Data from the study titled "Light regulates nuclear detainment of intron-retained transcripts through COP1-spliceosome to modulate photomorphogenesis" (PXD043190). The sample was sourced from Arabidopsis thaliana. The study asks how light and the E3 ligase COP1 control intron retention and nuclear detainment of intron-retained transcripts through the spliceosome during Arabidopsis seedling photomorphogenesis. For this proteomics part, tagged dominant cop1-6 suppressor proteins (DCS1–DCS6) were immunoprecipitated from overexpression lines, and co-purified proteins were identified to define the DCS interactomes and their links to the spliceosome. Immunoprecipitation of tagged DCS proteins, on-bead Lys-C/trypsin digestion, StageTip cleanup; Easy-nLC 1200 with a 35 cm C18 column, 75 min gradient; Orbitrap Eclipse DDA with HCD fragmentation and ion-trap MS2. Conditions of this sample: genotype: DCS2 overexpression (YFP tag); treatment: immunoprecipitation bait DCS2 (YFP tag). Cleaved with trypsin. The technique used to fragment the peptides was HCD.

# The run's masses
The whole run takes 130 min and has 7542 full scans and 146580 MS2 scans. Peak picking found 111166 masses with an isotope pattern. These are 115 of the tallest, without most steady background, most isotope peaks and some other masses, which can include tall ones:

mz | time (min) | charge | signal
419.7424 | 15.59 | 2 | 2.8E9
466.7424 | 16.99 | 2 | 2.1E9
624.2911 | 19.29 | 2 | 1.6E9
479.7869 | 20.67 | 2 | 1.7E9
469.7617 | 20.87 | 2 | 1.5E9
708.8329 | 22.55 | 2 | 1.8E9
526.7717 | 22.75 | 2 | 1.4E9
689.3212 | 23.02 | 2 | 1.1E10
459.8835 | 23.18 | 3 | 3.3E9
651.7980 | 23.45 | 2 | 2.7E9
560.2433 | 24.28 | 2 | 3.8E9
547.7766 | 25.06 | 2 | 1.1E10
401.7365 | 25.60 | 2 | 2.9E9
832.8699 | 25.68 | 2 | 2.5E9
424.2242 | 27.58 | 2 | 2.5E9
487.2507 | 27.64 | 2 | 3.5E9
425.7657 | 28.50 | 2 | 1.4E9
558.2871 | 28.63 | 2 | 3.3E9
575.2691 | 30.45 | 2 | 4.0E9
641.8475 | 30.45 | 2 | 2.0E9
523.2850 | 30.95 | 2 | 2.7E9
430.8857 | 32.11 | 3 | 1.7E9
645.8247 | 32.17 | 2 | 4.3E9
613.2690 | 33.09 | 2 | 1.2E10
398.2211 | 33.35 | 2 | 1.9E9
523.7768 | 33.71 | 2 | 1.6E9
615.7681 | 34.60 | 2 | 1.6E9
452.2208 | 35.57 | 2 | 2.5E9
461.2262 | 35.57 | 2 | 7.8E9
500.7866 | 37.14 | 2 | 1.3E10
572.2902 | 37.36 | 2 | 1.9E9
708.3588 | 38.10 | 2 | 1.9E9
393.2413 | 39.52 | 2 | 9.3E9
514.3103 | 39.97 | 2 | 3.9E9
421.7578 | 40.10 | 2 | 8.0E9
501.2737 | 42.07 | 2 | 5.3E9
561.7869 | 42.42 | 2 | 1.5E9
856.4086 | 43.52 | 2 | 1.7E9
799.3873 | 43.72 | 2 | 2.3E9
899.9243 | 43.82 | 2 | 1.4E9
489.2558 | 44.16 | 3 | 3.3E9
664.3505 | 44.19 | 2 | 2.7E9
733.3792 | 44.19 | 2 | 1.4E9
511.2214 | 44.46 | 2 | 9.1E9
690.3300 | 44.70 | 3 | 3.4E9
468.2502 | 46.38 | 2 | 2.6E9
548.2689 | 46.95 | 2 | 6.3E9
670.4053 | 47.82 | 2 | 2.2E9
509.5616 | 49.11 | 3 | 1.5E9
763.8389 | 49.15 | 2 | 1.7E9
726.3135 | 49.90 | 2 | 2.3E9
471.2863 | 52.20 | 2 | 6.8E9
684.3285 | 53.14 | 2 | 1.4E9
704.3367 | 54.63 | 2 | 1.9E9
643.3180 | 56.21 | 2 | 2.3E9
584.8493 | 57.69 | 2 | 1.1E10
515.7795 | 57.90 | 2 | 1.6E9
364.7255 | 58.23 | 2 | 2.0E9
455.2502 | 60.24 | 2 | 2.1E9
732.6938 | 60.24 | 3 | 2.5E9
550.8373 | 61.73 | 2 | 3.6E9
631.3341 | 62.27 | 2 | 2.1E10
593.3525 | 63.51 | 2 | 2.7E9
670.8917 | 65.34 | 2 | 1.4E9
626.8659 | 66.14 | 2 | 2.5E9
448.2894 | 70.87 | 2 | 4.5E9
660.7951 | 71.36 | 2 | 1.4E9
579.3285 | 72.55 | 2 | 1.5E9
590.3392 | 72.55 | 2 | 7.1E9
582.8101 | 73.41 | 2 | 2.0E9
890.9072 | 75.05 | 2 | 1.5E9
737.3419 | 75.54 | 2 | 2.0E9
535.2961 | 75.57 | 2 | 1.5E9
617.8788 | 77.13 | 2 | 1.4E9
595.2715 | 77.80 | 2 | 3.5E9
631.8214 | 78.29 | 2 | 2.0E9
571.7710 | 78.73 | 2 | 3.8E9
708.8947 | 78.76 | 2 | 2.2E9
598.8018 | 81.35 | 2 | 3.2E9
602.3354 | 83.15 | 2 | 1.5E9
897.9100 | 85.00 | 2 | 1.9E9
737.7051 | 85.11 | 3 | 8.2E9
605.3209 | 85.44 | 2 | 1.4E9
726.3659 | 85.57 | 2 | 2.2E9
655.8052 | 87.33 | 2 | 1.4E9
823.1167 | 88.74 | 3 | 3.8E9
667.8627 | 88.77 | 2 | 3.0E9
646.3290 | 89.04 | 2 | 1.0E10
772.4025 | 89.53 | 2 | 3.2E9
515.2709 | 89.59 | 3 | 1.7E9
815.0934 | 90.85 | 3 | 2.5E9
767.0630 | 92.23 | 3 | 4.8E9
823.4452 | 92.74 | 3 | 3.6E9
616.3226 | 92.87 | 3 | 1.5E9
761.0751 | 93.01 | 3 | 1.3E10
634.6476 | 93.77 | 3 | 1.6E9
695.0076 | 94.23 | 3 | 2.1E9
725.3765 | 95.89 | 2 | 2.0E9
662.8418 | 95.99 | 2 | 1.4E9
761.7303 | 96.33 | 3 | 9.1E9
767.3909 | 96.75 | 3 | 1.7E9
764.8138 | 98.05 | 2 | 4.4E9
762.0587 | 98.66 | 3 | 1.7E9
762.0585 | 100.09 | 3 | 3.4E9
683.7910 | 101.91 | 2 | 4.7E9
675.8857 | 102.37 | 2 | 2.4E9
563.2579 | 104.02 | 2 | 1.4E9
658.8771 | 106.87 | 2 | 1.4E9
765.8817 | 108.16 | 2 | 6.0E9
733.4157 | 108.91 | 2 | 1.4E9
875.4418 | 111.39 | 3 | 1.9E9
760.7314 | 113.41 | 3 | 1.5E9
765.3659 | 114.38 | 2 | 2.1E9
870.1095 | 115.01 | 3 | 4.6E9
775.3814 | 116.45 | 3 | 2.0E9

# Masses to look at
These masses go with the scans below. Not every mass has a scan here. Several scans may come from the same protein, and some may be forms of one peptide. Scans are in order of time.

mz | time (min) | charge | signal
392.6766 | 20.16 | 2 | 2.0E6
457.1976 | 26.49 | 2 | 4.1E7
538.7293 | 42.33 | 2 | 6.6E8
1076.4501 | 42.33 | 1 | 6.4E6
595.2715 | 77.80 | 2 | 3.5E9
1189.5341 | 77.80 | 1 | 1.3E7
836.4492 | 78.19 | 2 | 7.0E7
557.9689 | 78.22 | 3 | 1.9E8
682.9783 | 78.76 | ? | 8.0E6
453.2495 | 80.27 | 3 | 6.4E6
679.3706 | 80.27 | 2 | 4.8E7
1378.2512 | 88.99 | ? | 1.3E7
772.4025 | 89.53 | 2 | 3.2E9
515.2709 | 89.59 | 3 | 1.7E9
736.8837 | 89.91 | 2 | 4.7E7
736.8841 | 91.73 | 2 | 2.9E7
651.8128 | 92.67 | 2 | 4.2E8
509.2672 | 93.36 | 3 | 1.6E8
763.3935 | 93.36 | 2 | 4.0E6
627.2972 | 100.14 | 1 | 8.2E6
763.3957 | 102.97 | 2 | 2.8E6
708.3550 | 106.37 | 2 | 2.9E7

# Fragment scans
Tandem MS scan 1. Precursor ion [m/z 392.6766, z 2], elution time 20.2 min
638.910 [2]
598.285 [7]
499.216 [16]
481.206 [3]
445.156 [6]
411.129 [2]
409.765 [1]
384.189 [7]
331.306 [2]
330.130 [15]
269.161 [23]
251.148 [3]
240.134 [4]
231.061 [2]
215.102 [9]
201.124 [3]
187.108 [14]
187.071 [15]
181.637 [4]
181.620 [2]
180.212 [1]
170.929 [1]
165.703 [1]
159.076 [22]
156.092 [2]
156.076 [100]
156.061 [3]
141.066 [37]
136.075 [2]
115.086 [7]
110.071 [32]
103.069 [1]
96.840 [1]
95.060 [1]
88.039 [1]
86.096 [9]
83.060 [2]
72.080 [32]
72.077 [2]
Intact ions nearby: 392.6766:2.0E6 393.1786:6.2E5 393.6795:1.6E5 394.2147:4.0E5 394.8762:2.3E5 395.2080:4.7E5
Peak assignments: y1 at 156.076, y2 at 269.161, y3 at 384.189, y4 at 499.216, y5 at 598.285, b2 at 187.071, y2-18 at 251.148, y4-18 at 481.206, a2 at 159.076, DV-28 internal at 187.108, DV internal at 215.102, DD internal at 231.061, DVD internal at 330.130, DVDD internal at 445.156, immonium V at 72.080, immonium L/I at 86.096, immonium D at 88.039, immonium H at 110.071
Peptide call: ADVDDIH
Assignment confidence: 0.99
From: DEAD-box ATP-dependent RNA helicase 35 (RH35, Q9LU46) (or a close relative)

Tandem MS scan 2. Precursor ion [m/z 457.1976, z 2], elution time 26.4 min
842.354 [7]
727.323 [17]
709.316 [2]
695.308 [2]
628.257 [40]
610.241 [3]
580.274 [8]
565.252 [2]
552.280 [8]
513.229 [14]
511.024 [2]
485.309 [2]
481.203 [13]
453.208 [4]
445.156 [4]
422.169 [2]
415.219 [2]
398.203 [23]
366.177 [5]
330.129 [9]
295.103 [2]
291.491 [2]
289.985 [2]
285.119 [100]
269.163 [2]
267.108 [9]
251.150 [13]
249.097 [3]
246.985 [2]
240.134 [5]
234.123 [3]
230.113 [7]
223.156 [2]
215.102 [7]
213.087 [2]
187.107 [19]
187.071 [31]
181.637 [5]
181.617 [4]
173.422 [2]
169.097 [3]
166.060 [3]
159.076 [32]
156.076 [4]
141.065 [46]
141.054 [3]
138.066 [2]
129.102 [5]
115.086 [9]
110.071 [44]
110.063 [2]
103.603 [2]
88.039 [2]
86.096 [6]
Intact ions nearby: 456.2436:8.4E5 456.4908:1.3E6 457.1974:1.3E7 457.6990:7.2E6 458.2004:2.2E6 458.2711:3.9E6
Compared with scan 1, the neutral mass is about 129.04 Da heavier. Shared peaks include that scan's b2. Moved by the same mass: that scan's y1 to 285.119 (y2 here), y2 to 398.203 (y3 here), y3 to 513.229 (y4 here), y4 to 628.257 (y5 here), y5 to 727.323 (y6 here).
Peak assignments: y2 at 285.119, y3 at 398.203, y4 at 513.229, y5 at 628.257, y6 at 727.323, y7 at 842.354, b2 at 187.071, y2-18 at 267.108, y5-18 at 610.241, y6-18 at 709.316, a2 at 159.076, DV-28 internal at 187.107, DV internal at 215.102, IH-28 internal at 223.156, IH internal at 251.150, DVD internal at 330.129, DIH internal at 366.177, DVDD internal at 445.156, DDIH internal at 481.203, immonium L/I at 86.096, immonium D at 88.039, immonium H at 110.071
Peptide call: ADVDDIHE
Assignment confidence: 0.99
From: DEAD-box ATP-dependent RNA helicase 35 (RH35, Q9LU46) (or a close relative)

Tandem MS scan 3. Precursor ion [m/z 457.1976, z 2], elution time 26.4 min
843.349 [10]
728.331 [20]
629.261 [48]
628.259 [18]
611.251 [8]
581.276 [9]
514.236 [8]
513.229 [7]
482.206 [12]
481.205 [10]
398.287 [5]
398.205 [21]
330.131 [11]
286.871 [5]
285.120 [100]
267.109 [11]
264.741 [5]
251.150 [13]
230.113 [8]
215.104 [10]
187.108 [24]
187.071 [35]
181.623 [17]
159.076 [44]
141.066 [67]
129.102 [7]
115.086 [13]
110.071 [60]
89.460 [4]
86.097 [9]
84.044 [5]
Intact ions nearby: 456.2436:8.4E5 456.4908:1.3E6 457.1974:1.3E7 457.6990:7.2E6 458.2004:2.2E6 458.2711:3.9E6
The same precursor as scan 2 and at about the same time. Recurring here: scan 2's b2, y2, y3, y4 and y5.
Peak assignments: y2 at 285.120, y3 at 398.205, y4 at 513.229, y5 at 628.259, b2 at 187.071, y2-18 at 267.109, a2 at 159.076, DV-28 internal at 187.108, DV internal at 215.104, IH internal at 251.150, DVD internal at 330.131, DDIH internal at 481.205, immonium E-18 at 84.044, immonium L/I at 86.097, immonium H at 110.071
Peptide call: ADVDDIHE
Assignment confidence: 0.99
From: DEAD-box ATP-dependent RNA helicase 35 (RH35, Q9LU46) (or a close relative)

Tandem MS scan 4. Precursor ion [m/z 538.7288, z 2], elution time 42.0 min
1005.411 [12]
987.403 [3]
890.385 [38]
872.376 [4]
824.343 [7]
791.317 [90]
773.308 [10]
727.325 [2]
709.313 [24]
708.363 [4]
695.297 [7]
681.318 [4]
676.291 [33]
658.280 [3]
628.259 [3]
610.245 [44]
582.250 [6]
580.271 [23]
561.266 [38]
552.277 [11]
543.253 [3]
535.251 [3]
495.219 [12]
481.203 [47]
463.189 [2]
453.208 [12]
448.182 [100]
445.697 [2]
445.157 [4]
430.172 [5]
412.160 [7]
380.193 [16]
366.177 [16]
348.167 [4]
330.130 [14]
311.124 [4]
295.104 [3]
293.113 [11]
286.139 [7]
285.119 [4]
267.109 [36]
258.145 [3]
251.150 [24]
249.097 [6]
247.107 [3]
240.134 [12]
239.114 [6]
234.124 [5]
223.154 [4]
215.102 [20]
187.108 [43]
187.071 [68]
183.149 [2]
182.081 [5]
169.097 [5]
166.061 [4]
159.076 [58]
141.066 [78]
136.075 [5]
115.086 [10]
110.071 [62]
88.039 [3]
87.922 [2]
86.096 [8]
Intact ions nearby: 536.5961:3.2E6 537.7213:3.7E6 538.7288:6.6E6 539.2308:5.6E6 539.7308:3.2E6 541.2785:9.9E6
Relative to scan 2, the neutral mass is about 163.06 Da heavier. The peaks in common include scan 2's b2. Moved by the same mass: that scan's y2 to 448.182 (y3 here), y3 to 561.266 (y4 here), y4 to 676.291 (y5 here), y5 to 791.317 (y6 here), y6 to 890.385 (y7 here).
Peak assignments: y1 at 182.081, y2 at 311.124, y3 at 448.182, y4 at 561.266, y5 at 676.291, y6 at 791.317, y7 at 890.385, y7^2 at 445.697, y8 at 1005.411, b2 at 187.071, b3 at 286.139, y2-18 at 293.113, y3-18 at 430.172, y4-18 at 543.253, y5-18 at 658.280, y6-18 at 773.308, y7-18 at 872.376, y8-18 at 987.403, a2 at 159.076, a3 at 258.145, DV-28 internal at 187.108, DV internal at 215.102, IH-28 internal at 223.154, HE-28 internal at 239.114, HE-18 internal at 249.097, IH internal at 251.150, HE internal at 267.109, DVD internal at 330.130, DIH internal at 366.177, IHE internal at 380.193, DVDD internal at 445.157, DDIH internal at 481.203, DIHE internal at 495.219, immonium L/I at 86.096, immonium D at 88.039, immonium H at 110.071, immonium Y at 136.075
Peptide call: ADVDDIHEY
Assignment confidence: 0.99
From: DEAD-box ATP-dependent RNA helicase 35 (RH35, Q9LU46) (or a close relative)

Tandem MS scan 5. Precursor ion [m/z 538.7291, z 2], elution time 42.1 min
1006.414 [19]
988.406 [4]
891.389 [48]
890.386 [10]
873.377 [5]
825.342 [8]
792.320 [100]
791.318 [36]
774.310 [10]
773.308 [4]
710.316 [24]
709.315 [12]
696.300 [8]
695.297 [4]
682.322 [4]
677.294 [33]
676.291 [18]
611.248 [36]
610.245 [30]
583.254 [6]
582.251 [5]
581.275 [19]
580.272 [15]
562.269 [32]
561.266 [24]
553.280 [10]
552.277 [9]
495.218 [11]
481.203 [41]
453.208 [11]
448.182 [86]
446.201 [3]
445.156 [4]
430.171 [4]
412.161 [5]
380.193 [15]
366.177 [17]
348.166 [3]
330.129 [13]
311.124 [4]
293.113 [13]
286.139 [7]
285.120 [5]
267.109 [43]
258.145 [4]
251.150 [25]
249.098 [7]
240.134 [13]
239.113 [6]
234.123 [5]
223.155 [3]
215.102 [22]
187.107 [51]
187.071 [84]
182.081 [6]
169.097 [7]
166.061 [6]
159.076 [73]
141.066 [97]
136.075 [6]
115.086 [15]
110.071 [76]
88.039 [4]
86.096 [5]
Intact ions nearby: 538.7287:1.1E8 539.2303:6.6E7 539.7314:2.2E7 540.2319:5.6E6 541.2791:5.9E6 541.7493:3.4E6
The same precursor as scan 4 and at about the same time. Shared peaks include that scan's b3, y1, y2, y3, y4, y5, y6 and y7.
Peak assignments: y1 at 182.081, y2 at 311.124, y3 at 448.182, y4 at 561.266, y5 at 676.291, y6 at 791.318, y7 at 890.386, b2 at 187.071, b3 at 286.139, y2-18 at 293.113, y3-18 at 430.171, y6-18 at 773.308, a2 at 159.076, a3 at 258.145, DVD internal at 330.129, DIH internal at 366.177, IHE internal at 380.193, DVDD internal at 445.156, DDIH internal at 481.203, DIHE internal at 495.218, immonium L/I at 86.096, immonium D at 88.039, immonium H at 110.071, immonium Y at 136.075
Peptide call: ADVDDIHEY
Assignment confidence: 0.99
From: DEAD-box ATP-dependent RNA helicase 35 (RH35, Q9LU46) (or a close relative)

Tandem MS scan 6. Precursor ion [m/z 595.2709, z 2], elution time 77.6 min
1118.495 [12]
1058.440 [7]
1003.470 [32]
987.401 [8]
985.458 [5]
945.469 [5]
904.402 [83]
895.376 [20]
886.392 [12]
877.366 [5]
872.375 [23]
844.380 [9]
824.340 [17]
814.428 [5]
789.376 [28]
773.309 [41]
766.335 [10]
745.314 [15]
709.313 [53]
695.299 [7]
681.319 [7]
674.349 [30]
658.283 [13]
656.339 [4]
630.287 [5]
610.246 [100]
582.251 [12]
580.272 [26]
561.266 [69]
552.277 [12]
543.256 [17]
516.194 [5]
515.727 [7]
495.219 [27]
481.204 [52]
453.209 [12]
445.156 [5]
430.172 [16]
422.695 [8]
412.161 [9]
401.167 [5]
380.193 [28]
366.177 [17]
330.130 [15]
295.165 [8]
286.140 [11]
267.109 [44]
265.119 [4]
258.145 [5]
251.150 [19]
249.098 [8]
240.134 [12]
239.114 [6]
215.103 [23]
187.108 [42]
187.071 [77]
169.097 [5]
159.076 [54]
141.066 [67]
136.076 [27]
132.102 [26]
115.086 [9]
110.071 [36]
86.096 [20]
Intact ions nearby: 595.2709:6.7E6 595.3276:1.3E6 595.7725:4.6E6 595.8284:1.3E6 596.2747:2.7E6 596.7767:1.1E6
Against scan 5, the neutral mass is about 113.08 Da heavier. Recurring here: that scan's b2 and b3. Moved by the same mass: scan 5's y1 to 295.165 (y2 here), y3 to 561.266 (y4 here), y4 to 674.349 (y5 here), y5 to 789.376 (y6 here), y6 to 904.402 (y7 here).
Peak assignments: y1 at 132.102, y2 at 295.165, y4 at 561.266, y5 at 674.349, y6 at 789.376, y7 at 904.402, y8 at 1003.470, y9 at 1118.495, b2 at 187.071, b3 at 286.140, b4 at 401.167, b5 at 516.194, b7 at 766.335, b8 at 895.376, b9 at 1058.440, y4-18 at 543.256, y5-18 at 656.339, y7-18 at 886.392, y8-18 at 985.458, b8-18 at 877.366, a2 at 159.076, a3 at 258.145, DV-28 internal at 187.108, DV internal at 215.103, HE-28 internal at 239.114, HE-18 internal at 249.098, IH internal at 251.150, HE internal at 267.109, DVD internal at 330.130, DIH internal at 366.177, IHE internal at 380.193, HEY-18 internal at 412.161, HEY internal at 430.172, DVDD internal at 445.156, DDIH internal at 481.204, DIHE internal at 495.219, immonium L/I at 86.096, immonium H at 110.071, immonium Y at 136.076
Peptide call: ADVDDIHEYL
Assignment confidence: 0.99
From: DEAD-box ATP-dependent RNA helicase 35 (RH35, Q9LU46) (or a close relative)

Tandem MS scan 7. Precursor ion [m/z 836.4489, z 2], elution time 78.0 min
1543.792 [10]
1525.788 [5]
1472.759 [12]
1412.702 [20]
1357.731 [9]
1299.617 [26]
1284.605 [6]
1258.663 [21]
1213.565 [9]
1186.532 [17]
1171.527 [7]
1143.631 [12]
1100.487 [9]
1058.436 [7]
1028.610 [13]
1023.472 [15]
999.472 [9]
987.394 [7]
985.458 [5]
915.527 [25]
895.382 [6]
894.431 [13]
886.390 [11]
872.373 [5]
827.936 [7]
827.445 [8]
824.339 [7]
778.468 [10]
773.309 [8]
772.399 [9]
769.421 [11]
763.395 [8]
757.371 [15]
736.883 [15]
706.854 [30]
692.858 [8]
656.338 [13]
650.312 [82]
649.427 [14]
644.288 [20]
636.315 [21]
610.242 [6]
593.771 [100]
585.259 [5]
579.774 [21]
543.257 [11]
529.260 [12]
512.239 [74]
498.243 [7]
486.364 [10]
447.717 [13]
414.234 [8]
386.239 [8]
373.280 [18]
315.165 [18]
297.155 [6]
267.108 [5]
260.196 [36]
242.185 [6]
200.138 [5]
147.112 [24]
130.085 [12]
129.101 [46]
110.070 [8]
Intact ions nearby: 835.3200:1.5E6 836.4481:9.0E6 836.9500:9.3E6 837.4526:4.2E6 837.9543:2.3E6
Peak assignments: y1 at 147.112, y2 at 260.196, y3 at 373.280, y4 at 486.364, y5 at 649.427, y6 at 778.468, y7 at 915.527, y8 at 1028.610, y9 at 1143.631, y10 at 1258.663, y11 at 1357.731, y12 at 1472.759, y12^2 at 736.883, y13 at 1543.792, y13^2 at 772.399, b2 at 200.138, b3 at 315.165, b4 at 414.234, b5 at 529.260, b6 at 644.288, b7 at 757.371, b8 at 894.431, b8^2 at 447.717, b9 at 1023.472, b9^2 at 512.239, b10 at 1186.532, b10^2 at 593.771, b11 at 1299.617, b11^2 at 650.312, b12 at 1412.702, b12^2 at 706.854, b13 at 1525.788, b13^2 at 763.395, y1-18 at 129.101, y1-17 at 130.085, y2-18 at 242.185, b3-18 at 297.155, b10-17^2 at 585.259, a4 at 386.239, precursor-18^2 at 827.445, precursor-17^2 at 827.936, HE internal at 267.108, IHEY internal at 543.257, immonium H at 110.070
Peptide call: KADVDDIHEYLLLK
Assignment confidence: 0.99
From: DEAD-box ATP-dependent RNA helicase 35 (RH35, Q9LU46) (or a close relative)

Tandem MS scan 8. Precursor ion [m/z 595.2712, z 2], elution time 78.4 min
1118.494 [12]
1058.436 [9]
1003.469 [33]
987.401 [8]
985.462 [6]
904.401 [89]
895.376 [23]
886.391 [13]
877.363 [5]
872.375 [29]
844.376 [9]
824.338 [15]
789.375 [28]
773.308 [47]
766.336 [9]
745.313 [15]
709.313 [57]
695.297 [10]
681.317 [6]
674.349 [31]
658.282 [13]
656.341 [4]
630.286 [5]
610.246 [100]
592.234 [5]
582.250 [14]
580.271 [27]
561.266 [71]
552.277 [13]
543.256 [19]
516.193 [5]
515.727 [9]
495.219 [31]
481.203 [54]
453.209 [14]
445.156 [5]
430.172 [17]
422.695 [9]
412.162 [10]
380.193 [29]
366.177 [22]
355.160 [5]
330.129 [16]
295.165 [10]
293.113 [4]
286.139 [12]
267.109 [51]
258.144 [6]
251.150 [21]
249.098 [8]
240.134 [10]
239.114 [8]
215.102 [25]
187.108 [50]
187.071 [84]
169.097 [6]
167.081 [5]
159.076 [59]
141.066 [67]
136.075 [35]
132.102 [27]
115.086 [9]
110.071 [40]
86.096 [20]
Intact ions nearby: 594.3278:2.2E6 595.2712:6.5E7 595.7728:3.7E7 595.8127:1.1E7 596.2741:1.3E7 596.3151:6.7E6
Same precursor as scan 6. The peaks in common include scan 6's y1, y2, y4, y5, y6, y7, y8 and y9.
Peak assignments: y1 at 132.102, y2 at 295.165, y4 at 561.266, y5 at 674.349, y6 at 789.375, y7 at 904.401, y8 at 1003.469, y9 at 1118.494, b2 at 187.071, b3 at 286.139, b5 at 516.193, b7 at 766.336, b8 at 895.376, b9 at 1058.436, y4-18 at 543.256, y5-18 at 656.341, y7-18 at 886.391, y8-18 at 985.462, b8-18 at 877.363, a2 at 159.076, a3 at 258.144, DV-28 internal at 187.108, DV internal at 215.102, HE-28 internal at 239.114, HE-18 internal at 249.098, IH internal at 251.150, HE internal at 267.109, EY internal at 293.113, DVD internal at 330.129, DIH internal at 366.177, IHE internal at 380.193, HEY-18 internal at 412.162, HEY internal at 430.172, DVDD internal at 445.156, DDIH internal at 481.203, DIHE internal at 495.219, immonium L/I at 86.096, immonium H at 110.071, immonium Y at 136.075
Peptide call: ADVDDIHEYL
Assignment confidence: 0.99
From: DEAD-box ATP-dependent RNA helicase 35 (RH35, Q9LU46) (or a close relative)

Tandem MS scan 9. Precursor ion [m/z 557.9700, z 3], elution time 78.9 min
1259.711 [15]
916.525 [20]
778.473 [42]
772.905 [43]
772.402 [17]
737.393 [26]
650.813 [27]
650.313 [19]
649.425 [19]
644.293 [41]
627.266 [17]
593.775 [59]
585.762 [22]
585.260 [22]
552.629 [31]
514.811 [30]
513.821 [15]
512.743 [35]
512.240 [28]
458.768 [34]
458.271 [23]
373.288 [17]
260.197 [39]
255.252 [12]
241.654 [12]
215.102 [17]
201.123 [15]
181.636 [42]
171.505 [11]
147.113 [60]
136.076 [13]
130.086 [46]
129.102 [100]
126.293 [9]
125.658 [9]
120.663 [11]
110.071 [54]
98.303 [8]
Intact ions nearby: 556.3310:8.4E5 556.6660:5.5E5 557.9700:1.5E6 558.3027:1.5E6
The same neutral mass as scan 7, in a different charge state. The peaks in common include scan 7's b10^2, b11^2, y1, y2, y3, y5, y6 and y13^2.
Peak assignments: y1 at 147.113, y2 at 260.197, y3 at 373.288, y5 at 649.425, y6 at 778.473, y7^2 at 458.271, y8^2 at 514.811, y13^2 at 772.402, b6 at 644.293, b9^2 at 512.240, b10^2 at 593.775, b11^2 at 650.313, y1-18 at 129.102, y1-17 at 130.086, b6-17 at 627.266, b10-17^2 at 585.260, DV internal at 215.102, immonium H at 110.071, immonium Y at 136.076, b9^2 M+1 at 512.743, b10-17^2 M+1 at 585.762, b11^2 M+1 at 650.813
Peptide call: KADVDDIHEYLLLK
Assignment confidence: 0.99
From: DEAD-box ATP-dependent RNA helicase 35 (RH35, Q9LU46) (or a close relative)

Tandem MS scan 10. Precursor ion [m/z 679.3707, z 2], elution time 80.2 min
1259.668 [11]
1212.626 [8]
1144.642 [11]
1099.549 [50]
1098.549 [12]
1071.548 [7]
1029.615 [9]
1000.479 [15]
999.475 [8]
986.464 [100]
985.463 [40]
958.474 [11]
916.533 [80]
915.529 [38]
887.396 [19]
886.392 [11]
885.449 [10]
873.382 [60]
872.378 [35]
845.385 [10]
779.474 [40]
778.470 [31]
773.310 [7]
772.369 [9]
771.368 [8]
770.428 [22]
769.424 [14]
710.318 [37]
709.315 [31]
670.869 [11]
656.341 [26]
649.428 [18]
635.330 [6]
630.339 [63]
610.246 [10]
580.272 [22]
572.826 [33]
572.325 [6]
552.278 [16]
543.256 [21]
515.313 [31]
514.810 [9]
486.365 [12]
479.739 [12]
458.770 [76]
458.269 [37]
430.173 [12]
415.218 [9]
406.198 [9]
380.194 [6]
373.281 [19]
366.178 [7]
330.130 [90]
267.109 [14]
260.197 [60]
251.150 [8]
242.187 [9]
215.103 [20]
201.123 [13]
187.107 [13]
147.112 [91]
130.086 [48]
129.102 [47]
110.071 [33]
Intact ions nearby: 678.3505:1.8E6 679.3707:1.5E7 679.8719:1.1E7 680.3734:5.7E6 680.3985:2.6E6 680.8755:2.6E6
Relative to scan 7, this peptide measures about 314.16 Da lighter. Recurring here: that scan's y1, y2, y3, y4, y5, y6 and y7. Moved by the same mass: scan 7's b5 to 215.103 (b2 here), b6 to 330.130 (b3 here), b8 to 580.272 (b5 here), b9 to 709.315 (b6 here), b10 to 872.378 (b7 here).
Peak assignments: y1 at 147.112, y2 at 260.197, y3 at 373.281, y4 at 486.365, y5 at 649.428, y6 at 778.470, y7 at 915.529, y7^2 at 458.269, y8^2 at 514.810, y9^2 at 572.325, b2 at 215.103, b3 at 330.130, b5 at 580.272, b6 at 709.315, b7 at 872.378, b8 at 985.463, b9 at 1098.549, y1-18 at 129.102, y1-17 at 130.086, y2-18 at 242.187, a2 at 187.107, a5 at 552.278, IH internal at 251.150, HE internal at 267.109, DIH internal at 366.178, IHE internal at 380.194, EYL internal at 406.198, HEY internal at 430.173, IHEY internal at 543.256, immonium H at 110.071
Peptide call: VDDIHEYLLLK
Assignment confidence: 0.99
From: DEAD-box ATP-dependent RNA helicase 35 (RH35, Q9LU46) (or a close relative)

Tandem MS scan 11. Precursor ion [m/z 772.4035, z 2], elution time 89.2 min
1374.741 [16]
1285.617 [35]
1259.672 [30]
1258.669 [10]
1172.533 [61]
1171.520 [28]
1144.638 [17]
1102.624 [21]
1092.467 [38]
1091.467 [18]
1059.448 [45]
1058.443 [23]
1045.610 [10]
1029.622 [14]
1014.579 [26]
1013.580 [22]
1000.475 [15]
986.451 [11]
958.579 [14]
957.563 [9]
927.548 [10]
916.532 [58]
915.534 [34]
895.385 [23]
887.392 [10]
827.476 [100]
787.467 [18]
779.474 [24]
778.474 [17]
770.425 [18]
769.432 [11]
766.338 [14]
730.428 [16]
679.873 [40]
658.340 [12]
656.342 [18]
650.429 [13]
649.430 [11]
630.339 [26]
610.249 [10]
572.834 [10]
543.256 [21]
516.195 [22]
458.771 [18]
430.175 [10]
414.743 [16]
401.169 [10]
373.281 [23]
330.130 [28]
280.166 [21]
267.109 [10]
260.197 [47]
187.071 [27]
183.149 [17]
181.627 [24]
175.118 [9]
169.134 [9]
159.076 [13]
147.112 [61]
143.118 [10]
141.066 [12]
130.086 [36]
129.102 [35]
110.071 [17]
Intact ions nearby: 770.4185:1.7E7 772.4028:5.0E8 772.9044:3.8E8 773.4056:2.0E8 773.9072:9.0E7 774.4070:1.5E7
Relative to scan 7, this peptide measures about 128.09 Da lighter. Shared peaks include that scan's y1, y2, y3, y5, y6, y7 and y10. Shifted by that mass: scan 7's b3 to 187.071 (b2 here), b5 to 401.169 (b4 here), b6 to 516.195 (b5 here), b8 to 766.338 (b7 here), b9 to 895.385 (b8 here).
Peak assignments: y1 at 147.112, y2 at 260.197, y3 at 373.281, y5 at 649.430, y6 at 778.474, y7 at 915.534, y10 at 1258.669, b2 at 187.071, b4 at 401.169, b5 at 516.195, b7 at 766.338, b8 at 895.385, b9 at 1058.443, b10 at 1171.520, y1-18 at 129.102, y1-17 at 130.086, a2 at 159.076, DVD internal at 330.130, HEY internal at 430.175, IHEY internal at 543.256, immonium H at 110.071
Peptide call: ADVDDIHEYLLLK
Assignment confidence: 0.99
From: DEAD-box ATP-dependent RNA helicase 35 (RH35, Q9LU46) (or a close relative)
Further peaks fit a co-eluting peptide: RGMDVVDM[Oxidation]GNPLSVPVGGATLGR, 3+, precursor 772.06. Ions: y1 at 175.118, b6 at 658.340, y9 at 827.476, y11 at 1013.580, b10 at 1091.467

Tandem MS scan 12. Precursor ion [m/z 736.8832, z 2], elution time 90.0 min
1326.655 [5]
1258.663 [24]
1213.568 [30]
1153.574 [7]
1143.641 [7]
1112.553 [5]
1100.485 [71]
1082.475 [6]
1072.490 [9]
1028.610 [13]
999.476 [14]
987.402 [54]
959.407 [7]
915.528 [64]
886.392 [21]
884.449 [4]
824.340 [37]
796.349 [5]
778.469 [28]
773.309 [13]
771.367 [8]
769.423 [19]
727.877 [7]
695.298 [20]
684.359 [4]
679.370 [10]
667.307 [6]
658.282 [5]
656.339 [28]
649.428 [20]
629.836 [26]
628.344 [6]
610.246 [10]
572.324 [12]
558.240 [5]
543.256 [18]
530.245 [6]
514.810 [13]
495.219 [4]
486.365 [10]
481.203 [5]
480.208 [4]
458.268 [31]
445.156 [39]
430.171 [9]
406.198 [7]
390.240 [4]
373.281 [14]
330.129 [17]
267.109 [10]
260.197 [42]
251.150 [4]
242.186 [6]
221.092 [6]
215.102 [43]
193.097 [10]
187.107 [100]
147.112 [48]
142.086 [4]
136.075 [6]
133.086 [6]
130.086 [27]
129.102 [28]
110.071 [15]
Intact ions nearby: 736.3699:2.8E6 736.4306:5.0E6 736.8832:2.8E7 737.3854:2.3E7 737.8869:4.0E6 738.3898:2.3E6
Against scan 11, this peptide measures about 71.04 Da lighter. Shared peaks include scan 11's y1, y2, y3, y5, y6, y7 and y10. Moved by the same mass: scan 11's b4 to 330.129 (b3 here), b5 to 445.156 (b4 here), b7 to 695.298 (b6 here), b8 to 824.340 (b7 here), b9 to 987.402 (b8 here).
Peak assignments: y1 at 147.112, y2 at 260.197, y3 at 373.281, y4 at 486.365, y5 at 649.428, y6 at 778.469, y7 at 915.528, y7^2 at 458.268, y8 at 1028.610, y8^2 at 514.810, y9 at 1143.641, y9^2 at 572.324, y10 at 1258.663, y10^2 at 629.836, y11^2 at 679.370, b2 at 215.102, b3 at 330.129, b4 at 445.156, b5 at 558.240, b6 at 695.298, b7 at 824.340, b8 at 987.402, b9 at 1100.485, b10 at 1213.568, b11 at 1326.655, y1-18 at 129.102, y1-17 at 130.086, y2-18 at 242.186, b9-18 at 1082.475, a2 at 187.107, a5 at 530.245, a6 at 667.307, a7 at 796.349, a8 at 959.407, a9 at 1072.490, precursor-18^2 at 727.877, IH internal at 251.150, HE internal at 267.109, YLL internal at 390.240, EYL internal at 406.198, HEY internal at 430.171, DDIH internal at 481.203, DIHE internal at 495.219, IHEY internal at 543.256, immonium H at 110.071, immonium Y at 136.075
Peptide call: DVDDIHEYLLLK
Assignment confidence: 0.99
From: DEAD-box ATP-dependent RNA helicase 35 (RH35, Q9LU46) (or a close relative)

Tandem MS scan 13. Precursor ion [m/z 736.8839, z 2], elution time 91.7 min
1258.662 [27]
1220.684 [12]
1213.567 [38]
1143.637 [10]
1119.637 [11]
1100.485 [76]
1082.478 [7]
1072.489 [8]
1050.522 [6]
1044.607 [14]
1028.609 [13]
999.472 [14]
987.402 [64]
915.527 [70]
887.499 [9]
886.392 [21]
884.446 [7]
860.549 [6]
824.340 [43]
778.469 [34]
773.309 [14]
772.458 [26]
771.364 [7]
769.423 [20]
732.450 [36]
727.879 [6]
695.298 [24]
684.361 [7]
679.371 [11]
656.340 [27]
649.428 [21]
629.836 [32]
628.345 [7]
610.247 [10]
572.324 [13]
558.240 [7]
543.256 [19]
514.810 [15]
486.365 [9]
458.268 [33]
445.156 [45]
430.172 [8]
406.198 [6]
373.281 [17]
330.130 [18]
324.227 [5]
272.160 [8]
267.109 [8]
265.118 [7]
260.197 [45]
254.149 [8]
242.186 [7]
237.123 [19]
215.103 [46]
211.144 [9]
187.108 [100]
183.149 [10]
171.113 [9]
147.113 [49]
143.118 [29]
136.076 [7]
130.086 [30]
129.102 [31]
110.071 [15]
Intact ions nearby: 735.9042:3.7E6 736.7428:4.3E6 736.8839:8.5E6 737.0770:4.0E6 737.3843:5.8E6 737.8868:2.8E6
The same precursor as scan 12, but 2 min later. Shared peaks include that scan's y7^2, y8, y8^2, y9, y9^2, y10, y10^2 and y11^2.
Peak assignments: y1 at 147.113, y2 at 260.197, y3 at 373.281, y4 at 486.365, y5 at 649.428, y6 at 778.469, y7 at 915.527, y7^2 at 458.268, y8 at 1028.609, y8^2 at 514.810, y9 at 1143.637, y9^2 at 572.324, y10 at 1258.662, y10^2 at 629.836, y11^2 at 679.371, b2 at 215.103, b3 at 330.130, b4 at 445.156, b5 at 558.240, b6 at 695.298, b7 at 824.340, b8 at 987.402, b9 at 1100.485, b10 at 1213.567, y1-18 at 129.102, y1-17 at 130.086, y2-18 at 242.186, b9-18 at 1082.478, a2 at 187.108, a9 at 1072.489, precursor-18^2 at 727.879, HE internal at 267.109, EYL internal at 406.198, HEY internal at 430.172, IHEY internal at 543.256, immonium H at 110.071, immonium Y at 136.076
Peptide call: DVDDIHEYLLLK
Assignment confidence: 0.99
From: DEAD-box ATP-dependent RNA helicase 35 (RH35, Q9LU46) (or a close relative)

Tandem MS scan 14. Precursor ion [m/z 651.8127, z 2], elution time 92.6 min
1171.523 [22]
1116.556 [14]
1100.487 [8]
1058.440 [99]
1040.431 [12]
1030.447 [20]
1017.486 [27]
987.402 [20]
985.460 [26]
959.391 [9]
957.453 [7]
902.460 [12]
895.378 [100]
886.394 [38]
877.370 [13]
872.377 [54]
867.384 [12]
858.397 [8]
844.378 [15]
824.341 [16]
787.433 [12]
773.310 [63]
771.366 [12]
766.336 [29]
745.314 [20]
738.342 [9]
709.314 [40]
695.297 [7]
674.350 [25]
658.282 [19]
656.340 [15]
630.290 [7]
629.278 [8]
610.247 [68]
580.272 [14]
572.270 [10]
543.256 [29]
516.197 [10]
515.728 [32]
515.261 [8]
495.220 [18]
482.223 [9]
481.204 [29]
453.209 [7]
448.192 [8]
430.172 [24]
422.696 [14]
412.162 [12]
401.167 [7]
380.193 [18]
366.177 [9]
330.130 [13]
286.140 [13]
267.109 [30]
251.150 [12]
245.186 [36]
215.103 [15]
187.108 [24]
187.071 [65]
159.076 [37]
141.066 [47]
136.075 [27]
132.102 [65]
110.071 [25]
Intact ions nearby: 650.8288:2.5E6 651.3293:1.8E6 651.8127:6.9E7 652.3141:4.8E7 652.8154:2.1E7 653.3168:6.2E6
Relative to scan 8, this peptide measures about 113.08 Da heavier. The peaks in common include scan 8's b2, b3, b5, b7, b8, b9 and y1. Shifted by that mass: scan 8's y4 to 674.350 (y5 here), y5 to 787.433 (y6 here), y6 to 902.460 (y7 here), y7 to 1017.486 (y8 here), y8 to 1116.556 (y9 here).
Peak assignments: y1 at 132.102, y2 at 245.186, y5 at 674.350, y6 at 787.433, y7 at 902.460, y8 at 1017.486, y9 at 1116.556, b2 at 187.071, b3 at 286.140, b4 at 401.167, b5 at 516.197, b6 at 629.278, b7 at 766.336, b8 at 895.378, b8^2 at 448.192, b9 at 1058.440, b10 at 1171.523, y5-18 at 656.340, b8-18 at 877.370, b9-18 at 1040.431, a2 at 159.076, a7 at 738.342, a8 at 867.384, a9 at 1030.447, DV-28 internal at 187.108, DV internal at 215.103, IH internal at 251.150, HE internal at 267.109, DVD internal at 330.130, DIH internal at 366.177, IHE internal at 380.193, HEY-18 internal at 412.162, HEY internal at 430.172, DDIH internal at 481.204, DIHE internal at 495.220, IHEY internal at 543.256, immonium H at 110.071, immonium Y at 136.075
Peptide call: ADVDDIHEYLL
Assignment confidence: 0.99
From: DEAD-box ATP-dependent RNA helicase 35 (RH35, Q9LU46) (or a close relative)

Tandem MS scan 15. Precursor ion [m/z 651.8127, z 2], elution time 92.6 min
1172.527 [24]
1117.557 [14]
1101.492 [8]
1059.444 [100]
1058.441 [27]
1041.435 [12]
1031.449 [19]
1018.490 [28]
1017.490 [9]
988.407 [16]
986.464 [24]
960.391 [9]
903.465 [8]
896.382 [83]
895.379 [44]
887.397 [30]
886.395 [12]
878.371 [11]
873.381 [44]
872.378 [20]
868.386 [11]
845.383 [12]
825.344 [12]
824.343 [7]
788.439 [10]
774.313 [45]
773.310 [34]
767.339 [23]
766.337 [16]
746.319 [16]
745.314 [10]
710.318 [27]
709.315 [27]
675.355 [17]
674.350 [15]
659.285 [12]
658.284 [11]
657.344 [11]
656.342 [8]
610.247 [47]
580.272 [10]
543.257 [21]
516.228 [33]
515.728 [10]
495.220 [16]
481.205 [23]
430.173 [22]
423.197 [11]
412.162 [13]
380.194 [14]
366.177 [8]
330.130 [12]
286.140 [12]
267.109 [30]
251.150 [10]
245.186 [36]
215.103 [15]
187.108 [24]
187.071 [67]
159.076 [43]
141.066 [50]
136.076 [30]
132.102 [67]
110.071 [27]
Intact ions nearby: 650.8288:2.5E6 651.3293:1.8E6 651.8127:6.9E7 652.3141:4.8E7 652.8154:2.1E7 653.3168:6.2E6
The same precursor as scan 14 and at about the same time. The peaks in common include scan 14's b3, b7, b8, b9, y1, y2, y5 and y8.
Peak assignments: y1 at 132.102, y2 at 245.186, y5 at 674.350, y8 at 1017.490, b2 at 187.071, b3 at 286.140, b7 at 766.337, b8 at 895.379, b9 at 1058.441, y5-18 at 656.342, a2 at 159.076, DVD internal at 330.130, DIH internal at 366.177, IHE internal at 380.194, HEY-18 internal at 412.162, HEY internal at 430.173, DDIH internal at 481.205, DIHE internal at 495.220, IHEY internal at 543.257, immonium H at 110.071, immonium Y at 136.076
Peptide call: ADVDDIHEYLL
Assignment confidence: 0.99
From: DEAD-box ATP-dependent RNA helicase 35 (RH35, Q9LU46) (or a close relative)

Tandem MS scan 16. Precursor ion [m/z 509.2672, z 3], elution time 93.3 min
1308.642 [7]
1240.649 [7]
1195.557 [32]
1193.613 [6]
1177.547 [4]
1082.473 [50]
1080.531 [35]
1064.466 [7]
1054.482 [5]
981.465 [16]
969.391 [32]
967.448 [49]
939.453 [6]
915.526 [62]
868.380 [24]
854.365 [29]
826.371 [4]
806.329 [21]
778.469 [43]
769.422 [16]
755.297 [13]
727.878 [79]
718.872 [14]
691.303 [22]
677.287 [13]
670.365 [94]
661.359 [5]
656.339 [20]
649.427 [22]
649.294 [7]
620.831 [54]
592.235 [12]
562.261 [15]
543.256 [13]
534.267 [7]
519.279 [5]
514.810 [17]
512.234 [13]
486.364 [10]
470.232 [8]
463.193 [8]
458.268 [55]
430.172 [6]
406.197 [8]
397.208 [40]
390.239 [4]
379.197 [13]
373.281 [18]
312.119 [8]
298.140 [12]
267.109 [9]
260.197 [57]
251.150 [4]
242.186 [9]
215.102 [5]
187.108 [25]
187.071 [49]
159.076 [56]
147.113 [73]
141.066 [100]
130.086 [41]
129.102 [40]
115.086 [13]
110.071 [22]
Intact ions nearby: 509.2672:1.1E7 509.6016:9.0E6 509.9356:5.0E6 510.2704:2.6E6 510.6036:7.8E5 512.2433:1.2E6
Peak assignments: y1 at 147.113, y2 at 260.197, y3 at 373.281, y4 at 486.364, y5 at 649.427, y6 at 778.469, y7 at 915.526, y7^2 at 458.268, y8^2 at 514.810, y10 at 1240.649, y10^2 at 620.831, y11^2 at 670.365, y12^2 at 727.878, b2 at 187.071, y1-18 at 129.102, y1-17 at 130.086, y2-18 at 242.186, y11-18^2 at 661.359, y12-18^2 at 718.872, a2 at 159.076, DV-28 internal at 187.108, DV internal at 215.102, IH internal at 251.150, HE internal at 267.109, DVD[Dehydrated] internal at 312.119, YLL internal at 390.239, EYL internal at 406.197, HEY internal at 430.172, D[Dehydrated]DIH internal at 463.193, EYLL internal at 519.279, IHEY internal at 543.256, immonium H at 110.071
Peptide call: ADVD[Dehydrated]DIHEYLLLK
Assignment confidence: 0.45
Close rivals: ADVDD[Dehydrated]IHEYLLLK, 0.45
Same sequence; the site is what is uncertain.
From: DEAD-box ATP-dependent RNA helicase 35 (RH35, Q9LU46) (or a close relative)

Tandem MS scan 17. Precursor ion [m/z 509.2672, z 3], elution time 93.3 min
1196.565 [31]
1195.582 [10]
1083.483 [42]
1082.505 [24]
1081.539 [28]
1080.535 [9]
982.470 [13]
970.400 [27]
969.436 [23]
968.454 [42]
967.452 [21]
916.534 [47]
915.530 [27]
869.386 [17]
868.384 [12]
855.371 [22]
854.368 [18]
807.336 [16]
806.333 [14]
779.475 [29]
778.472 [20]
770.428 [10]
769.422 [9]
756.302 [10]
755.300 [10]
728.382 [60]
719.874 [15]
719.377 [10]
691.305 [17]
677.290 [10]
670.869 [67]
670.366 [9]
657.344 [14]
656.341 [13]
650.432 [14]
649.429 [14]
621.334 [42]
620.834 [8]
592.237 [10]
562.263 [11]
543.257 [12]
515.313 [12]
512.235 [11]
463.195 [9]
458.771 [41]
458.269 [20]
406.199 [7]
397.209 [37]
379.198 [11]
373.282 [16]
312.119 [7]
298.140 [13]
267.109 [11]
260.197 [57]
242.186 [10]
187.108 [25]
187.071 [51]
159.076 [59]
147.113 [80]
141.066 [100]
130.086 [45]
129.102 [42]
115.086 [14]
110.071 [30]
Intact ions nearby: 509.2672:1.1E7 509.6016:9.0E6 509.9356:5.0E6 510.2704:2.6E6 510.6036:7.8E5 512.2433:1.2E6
Peak assignments: y1 at 147.113, y2 at 260.197, y3 at 373.282, y5 at 649.429, y6 at 778.472, y7 at 915.530, y7^2 at 458.269, y10^2 at 620.834, y11^2 at 670.366, b2 at 187.071, y1-18 at 129.102, y1-17 at 130.086, y2-18 at 242.186, a2 at 159.076, DVD[Dehydrated] internal at 312.119, EYL internal at 406.199, D[Dehydrated]DIH internal at 463.195, IHEY internal at 543.257, immonium H at 110.071
Peptide call: ADVD[Dehydrated]DIHEYLLLK
Assignment confidence: 0.45
Close rivals: ADVDD[Dehydrated]IHEYLLLK, 0.45
Same sequence; the site is what is uncertain.
From: DEAD-box ATP-dependent RNA helicase 35 (RH35, Q9LU46) (or a close relative)

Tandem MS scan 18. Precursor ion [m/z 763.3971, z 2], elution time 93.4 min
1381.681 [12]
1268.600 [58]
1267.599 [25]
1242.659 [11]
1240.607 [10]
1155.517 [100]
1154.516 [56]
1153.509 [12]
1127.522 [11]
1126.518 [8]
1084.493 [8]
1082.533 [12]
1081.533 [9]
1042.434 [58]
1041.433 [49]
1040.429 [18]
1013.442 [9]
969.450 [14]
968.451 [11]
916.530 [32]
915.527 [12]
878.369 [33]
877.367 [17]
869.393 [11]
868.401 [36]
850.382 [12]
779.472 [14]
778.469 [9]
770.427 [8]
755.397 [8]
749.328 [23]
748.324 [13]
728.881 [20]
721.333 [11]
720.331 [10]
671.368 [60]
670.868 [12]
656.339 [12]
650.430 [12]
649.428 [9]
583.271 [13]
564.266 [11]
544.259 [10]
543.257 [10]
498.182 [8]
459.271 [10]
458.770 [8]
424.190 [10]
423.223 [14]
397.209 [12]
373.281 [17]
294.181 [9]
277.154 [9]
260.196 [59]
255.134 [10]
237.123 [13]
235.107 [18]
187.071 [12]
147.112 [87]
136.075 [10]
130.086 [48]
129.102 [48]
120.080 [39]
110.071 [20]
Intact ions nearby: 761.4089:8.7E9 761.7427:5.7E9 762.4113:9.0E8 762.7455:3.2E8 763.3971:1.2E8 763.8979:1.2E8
Peak assignments: y1 at 147.112, y2 at 260.196, y3 at 373.281, y5 at 649.428, y6 at 778.469, y7 at 915.527, b2 at 187.071, b5 at 498.182, b7 at 748.324, b8 at 877.367, b9 at 1040.429, b10 at 1153.509, y1-18 at 129.102, y1-17 at 130.086, a7 at 720.331, IHEY internal at 543.257, immonium H at 110.071, immonium Y at 136.075
Peptide call: ADVD[Dehydrated]DIHEYLLLK
Assignment confidence: 0.45
Close rivals: ADVDD[Dehydrated]IHEYLLLK, 0.45
Same sequence; the site is what is uncertain.
From: DEAD-box ATP-dependent RNA helicase 35 (RH35, Q9LU46) (or a close relative)

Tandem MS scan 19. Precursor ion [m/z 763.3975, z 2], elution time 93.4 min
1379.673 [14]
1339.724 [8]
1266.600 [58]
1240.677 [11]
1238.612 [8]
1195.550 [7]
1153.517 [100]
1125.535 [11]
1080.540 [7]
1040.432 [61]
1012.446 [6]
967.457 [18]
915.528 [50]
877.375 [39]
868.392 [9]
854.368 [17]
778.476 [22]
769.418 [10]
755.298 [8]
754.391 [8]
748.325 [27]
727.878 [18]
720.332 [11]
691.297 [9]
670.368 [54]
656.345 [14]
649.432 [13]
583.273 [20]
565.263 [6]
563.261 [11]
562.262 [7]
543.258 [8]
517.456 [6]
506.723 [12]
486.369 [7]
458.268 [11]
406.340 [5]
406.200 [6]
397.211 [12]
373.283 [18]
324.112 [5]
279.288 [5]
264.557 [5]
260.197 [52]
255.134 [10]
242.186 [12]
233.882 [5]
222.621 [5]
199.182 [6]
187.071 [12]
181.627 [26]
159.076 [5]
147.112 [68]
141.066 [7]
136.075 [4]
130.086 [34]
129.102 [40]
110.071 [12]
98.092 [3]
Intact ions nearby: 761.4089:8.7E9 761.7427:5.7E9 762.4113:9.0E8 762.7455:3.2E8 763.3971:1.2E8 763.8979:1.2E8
Peak assignments: y1 at 147.112, y2 at 260.197, y3 at 373.283, y4 at 486.369, y5 at 649.432, y6 at 778.476, y7 at 915.528, y7^2 at 458.268, y11 at 1339.724, y11^2 at 670.368, y12^2 at 727.878, b2 at 187.071, b7 at 748.325, b8 at 877.375, b9 at 1040.432, b10 at 1153.517, b11 at 1266.600, b12 at 1379.673, y1-18 at 129.102, y1-17 at 130.086, y2-18 at 242.186, a2 at 159.076, a7 at 720.332, a11 at 1238.612, precursor-18^2 at 754.391, EYL internal at 406.200, IHEY internal at 543.258, immonium H at 110.071, immonium Y at 136.075
Peptide call: ADVD[Dehydrated]DIHEYLLLK
Assignment confidence: 0.45
Close rivals: ADVDD[Dehydrated]IHEYLLLK, 0.45
Same sequence; the site is what is uncertain.
From: DEAD-box ATP-dependent RNA helicase 35 (RH35, Q9LU46) (or a close relative)

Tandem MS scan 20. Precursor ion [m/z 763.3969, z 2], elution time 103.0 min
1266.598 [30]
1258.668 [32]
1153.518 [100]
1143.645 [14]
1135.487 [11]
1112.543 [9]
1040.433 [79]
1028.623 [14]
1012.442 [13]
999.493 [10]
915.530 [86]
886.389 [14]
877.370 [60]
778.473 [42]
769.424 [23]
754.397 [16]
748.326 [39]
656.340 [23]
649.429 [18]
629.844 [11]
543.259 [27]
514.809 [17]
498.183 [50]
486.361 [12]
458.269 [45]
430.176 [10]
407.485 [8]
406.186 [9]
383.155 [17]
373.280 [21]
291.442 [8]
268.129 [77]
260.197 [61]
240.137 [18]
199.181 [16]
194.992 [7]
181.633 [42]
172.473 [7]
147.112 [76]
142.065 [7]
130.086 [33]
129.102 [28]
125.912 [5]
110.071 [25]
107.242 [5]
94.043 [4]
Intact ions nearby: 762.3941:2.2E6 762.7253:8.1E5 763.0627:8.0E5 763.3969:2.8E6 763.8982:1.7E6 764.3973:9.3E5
Relative to scan 11, this peptide measures about 18.01 Da lighter. Shared peaks include scan 11's y1, y2, y3, y5, y6, y7 and y10. Shifted by that mass: scan 11's b4 to 383.155, b5 to 498.183, b7 to 748.326, b8 to 877.370, b9 to 1040.433.
Peak assignments: y1 at 147.112, y2 at 260.197, y3 at 373.280, y4 at 486.361, y5 at 649.429, y6 at 778.473, y7 at 915.530, y7^2 at 458.269, y8 at 1028.623, y8^2 at 514.809, y9 at 1143.645, y10 at 1258.668, y10^2 at 629.844, b3 at 268.129, b4 at 383.155, b5 at 498.183, b7 at 748.326, b8 at 877.370, b9 at 1040.433, b10 at 1153.518, b11 at 1266.598, y1-18 at 129.102, y1-17 at 130.086, a3 at 240.137, a9 at 1012.442, precursor-18^2 at 754.397, HEY internal at 430.176, IHEY internal at 543.259, immonium H at 110.071
Peptide call: AD[Dehydrated]VDDIHEYLLLK
Assignment confidence: 0.85
From: DEAD-box ATP-dependent RNA helicase 35 (RH35, Q9LU46) (or a close relative)

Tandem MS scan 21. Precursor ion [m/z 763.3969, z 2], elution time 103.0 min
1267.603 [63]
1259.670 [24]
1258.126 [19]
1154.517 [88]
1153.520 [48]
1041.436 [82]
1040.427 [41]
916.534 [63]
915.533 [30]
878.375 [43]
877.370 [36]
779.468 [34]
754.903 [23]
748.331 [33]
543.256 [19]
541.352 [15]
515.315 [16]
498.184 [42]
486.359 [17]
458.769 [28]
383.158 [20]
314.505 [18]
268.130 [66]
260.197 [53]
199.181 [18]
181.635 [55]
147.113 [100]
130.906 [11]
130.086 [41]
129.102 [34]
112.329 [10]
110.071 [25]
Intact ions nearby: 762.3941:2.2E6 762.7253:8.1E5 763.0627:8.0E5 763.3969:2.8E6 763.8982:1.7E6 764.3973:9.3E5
The same precursor as scan 20 and at about the same time. Recurring here: scan 20's b7, b8, b9, b10, y1, y2, y4 and y7.
Peak assignments: y1 at 147.113, y2 at 260.197, y4 at 486.359, y7 at 915.533, b3 at 268.130, b4 at 383.158, b5 at 498.184, b7 at 748.331, b8 at 877.370, b9 at 1040.427, b10 at 1153.520, y1-18 at 129.102, y1-17 at 130.086, IHEY internal at 543.256, immonium H at 110.071
Peptide call: AD[Dehydrated]VDDIHEYLLLK
Assignment confidence: 0.80
From: DEAD-box ATP-dependent RNA helicase 35 (RH35, Q9LU46) (or a close relative), if the peptide is right

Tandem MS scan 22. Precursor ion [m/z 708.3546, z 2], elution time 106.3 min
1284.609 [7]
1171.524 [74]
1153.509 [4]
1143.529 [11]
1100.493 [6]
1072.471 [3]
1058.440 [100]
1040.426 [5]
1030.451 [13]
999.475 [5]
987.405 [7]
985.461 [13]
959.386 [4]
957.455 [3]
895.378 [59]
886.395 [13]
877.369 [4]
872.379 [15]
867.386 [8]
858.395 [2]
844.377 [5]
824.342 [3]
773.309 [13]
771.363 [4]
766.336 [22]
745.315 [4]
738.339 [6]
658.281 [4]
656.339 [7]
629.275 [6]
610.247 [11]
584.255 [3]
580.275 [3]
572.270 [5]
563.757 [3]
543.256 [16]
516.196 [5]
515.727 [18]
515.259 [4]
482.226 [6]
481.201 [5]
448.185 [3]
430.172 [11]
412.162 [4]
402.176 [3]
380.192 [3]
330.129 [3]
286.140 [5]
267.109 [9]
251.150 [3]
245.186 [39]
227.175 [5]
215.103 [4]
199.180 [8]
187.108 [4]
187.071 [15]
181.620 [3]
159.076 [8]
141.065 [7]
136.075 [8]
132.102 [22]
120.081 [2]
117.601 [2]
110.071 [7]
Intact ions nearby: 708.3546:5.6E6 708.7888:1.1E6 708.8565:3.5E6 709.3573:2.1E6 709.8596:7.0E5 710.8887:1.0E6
Against scan 14, the neutral mass is about 113.08 Da heavier. Shared peaks include scan 14's b5, b6, b7, b8, b9, b10, y1 and y2.
Peak assignments: y1 at 132.102, y2 at 245.186, b2 at 187.071, b3 at 286.140, b5 at 516.196, b6 at 629.275, b7 at 766.336, b8 at 895.378, b9 at 1058.440, b10 at 1171.524, b11 at 1284.609, y2-18 at 227.175, b8-18 at 877.369, b9-18 at 1040.426, b10-18 at 1153.509, a2 at 159.076, a7 at 738.339, a8 at 867.386, a9 at 1030.451, a10 at 1143.529, DV-28 internal at 187.108, DV internal at 215.103, IH internal at 251.150, HE internal at 267.109, DVD internal at 330.129, IHE internal at 380.192, HEY-18 internal at 412.162, HEY internal at 430.172, DDIH internal at 481.201, IHEY internal at 543.256, immonium H at 110.071, immonium Y at 136.075
Peptide call: ADVDDIHEYLLL
Assignment confidence: 0.99
From: DEAD-box ATP-dependent RNA helicase 35 (RH35, Q9LU46) (or a close relative)

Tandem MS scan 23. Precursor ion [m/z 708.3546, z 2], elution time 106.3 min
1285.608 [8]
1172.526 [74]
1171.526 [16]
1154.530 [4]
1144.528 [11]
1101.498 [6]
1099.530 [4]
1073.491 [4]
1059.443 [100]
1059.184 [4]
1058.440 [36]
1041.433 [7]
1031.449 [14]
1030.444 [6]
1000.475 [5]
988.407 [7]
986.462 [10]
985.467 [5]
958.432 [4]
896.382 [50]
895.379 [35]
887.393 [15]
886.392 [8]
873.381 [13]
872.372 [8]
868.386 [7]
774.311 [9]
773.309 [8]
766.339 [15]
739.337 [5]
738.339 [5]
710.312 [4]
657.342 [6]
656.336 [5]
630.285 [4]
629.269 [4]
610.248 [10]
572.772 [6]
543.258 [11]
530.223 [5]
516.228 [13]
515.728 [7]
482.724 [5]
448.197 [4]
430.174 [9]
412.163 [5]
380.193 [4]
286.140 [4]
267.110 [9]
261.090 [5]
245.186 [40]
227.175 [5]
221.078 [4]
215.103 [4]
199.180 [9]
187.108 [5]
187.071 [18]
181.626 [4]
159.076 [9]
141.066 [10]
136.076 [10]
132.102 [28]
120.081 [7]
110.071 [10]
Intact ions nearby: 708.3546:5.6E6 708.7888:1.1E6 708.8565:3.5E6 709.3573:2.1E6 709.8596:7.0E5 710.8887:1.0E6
The same precursor as scan 22 and at about the same time. The peaks in common include that scan's b2, b3, b7, b8, b9, b10, y1 and y2.
Peak assignments: y1 at 132.102, y2 at 245.186, b2 at 187.071, b3 at 286.140, b7 at 766.339, b8 at 895.379, b8^2 at 448.197, b9 at 1058.440, b10 at 1171.526, y2-18 at 227.175, a2 at 159.076, a7 at 738.339, a9 at 1030.444, IHE internal at 380.193, HEY-18 internal at 412.163, HEY internal at 430.174, IHEY internal at 543.258, immonium H at 110.071, immonium Y at 136.076
Peptide call: ADVDDIHEYLLL
Assignment confidence: 0.99
From: DEAD-box ATP-dependent RNA helicase 35 (RH35, Q9LU46) (or a close relative)

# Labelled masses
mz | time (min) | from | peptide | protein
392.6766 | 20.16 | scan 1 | ADVDDIH | RH35 (or a close relative)
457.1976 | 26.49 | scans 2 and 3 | ADVDDIHE | RH35 (or a close relative)
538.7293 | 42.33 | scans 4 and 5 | ADVDDIHEY | RH35 (or a close relative)
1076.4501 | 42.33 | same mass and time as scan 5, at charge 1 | ADVDDIHEY | RH35 (or a close relative)
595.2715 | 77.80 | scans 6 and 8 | ADVDDIHEYL | RH35 (or a close relative)
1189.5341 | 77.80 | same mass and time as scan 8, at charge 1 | ADVDDIHEYL | RH35 (or a close relative)
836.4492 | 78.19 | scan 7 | KADVDDIHEYLLLK | RH35 (or a close relative)
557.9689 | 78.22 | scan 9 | KADVDDIHEYLLLK | RH35 (or a close relative)
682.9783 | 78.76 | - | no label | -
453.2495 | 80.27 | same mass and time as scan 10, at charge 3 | VDDIHEYLLLK | RH35 (or a close relative)
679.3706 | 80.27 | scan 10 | VDDIHEYLLLK | RH35 (or a close relative)
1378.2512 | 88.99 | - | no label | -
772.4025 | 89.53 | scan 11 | ADVDDIHEYLLLK | RH35 (or a close relative)
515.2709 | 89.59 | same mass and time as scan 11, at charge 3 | ADVDDIHEYLLLK | RH35 (or a close relative)
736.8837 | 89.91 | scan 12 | DVDDIHEYLLLK | RH35 (or a close relative)
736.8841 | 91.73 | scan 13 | DVDDIHEYLLLK | RH35 (or a close relative)
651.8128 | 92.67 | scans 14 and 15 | ADVDDIHEYLL | RH35 (or a close relative)
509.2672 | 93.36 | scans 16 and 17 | ADVD[Dehydrated]DIHEYLLLK (site uncertain) | RH35 (or a close relative)
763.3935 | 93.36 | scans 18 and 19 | ADVD[Dehydrated]DIHEYLLLK (site uncertain) | RH35 (or a close relative)
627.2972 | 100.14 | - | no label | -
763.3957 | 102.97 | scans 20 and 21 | AD[Dehydrated]VDDIHEYLLLK | RH35 (or a close relative)
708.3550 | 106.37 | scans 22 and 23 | ADVDDIHEYLLL | RH35 (or a close relative)

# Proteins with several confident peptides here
- Scans 1, 2, 3, 4, 5, 6, 7, 8, 9, 10, 11, 12, 13, 14, 15, 16, 17, 18, 19, 20, 22 and 23: 10 peptides of DEAD-box ATP-dependent RNA helicase 35 (RH35, Q9LU46). These scans cover residues 407-420 of its 591 residues. Each could also come from a close relative. Scan 21 may belong here too.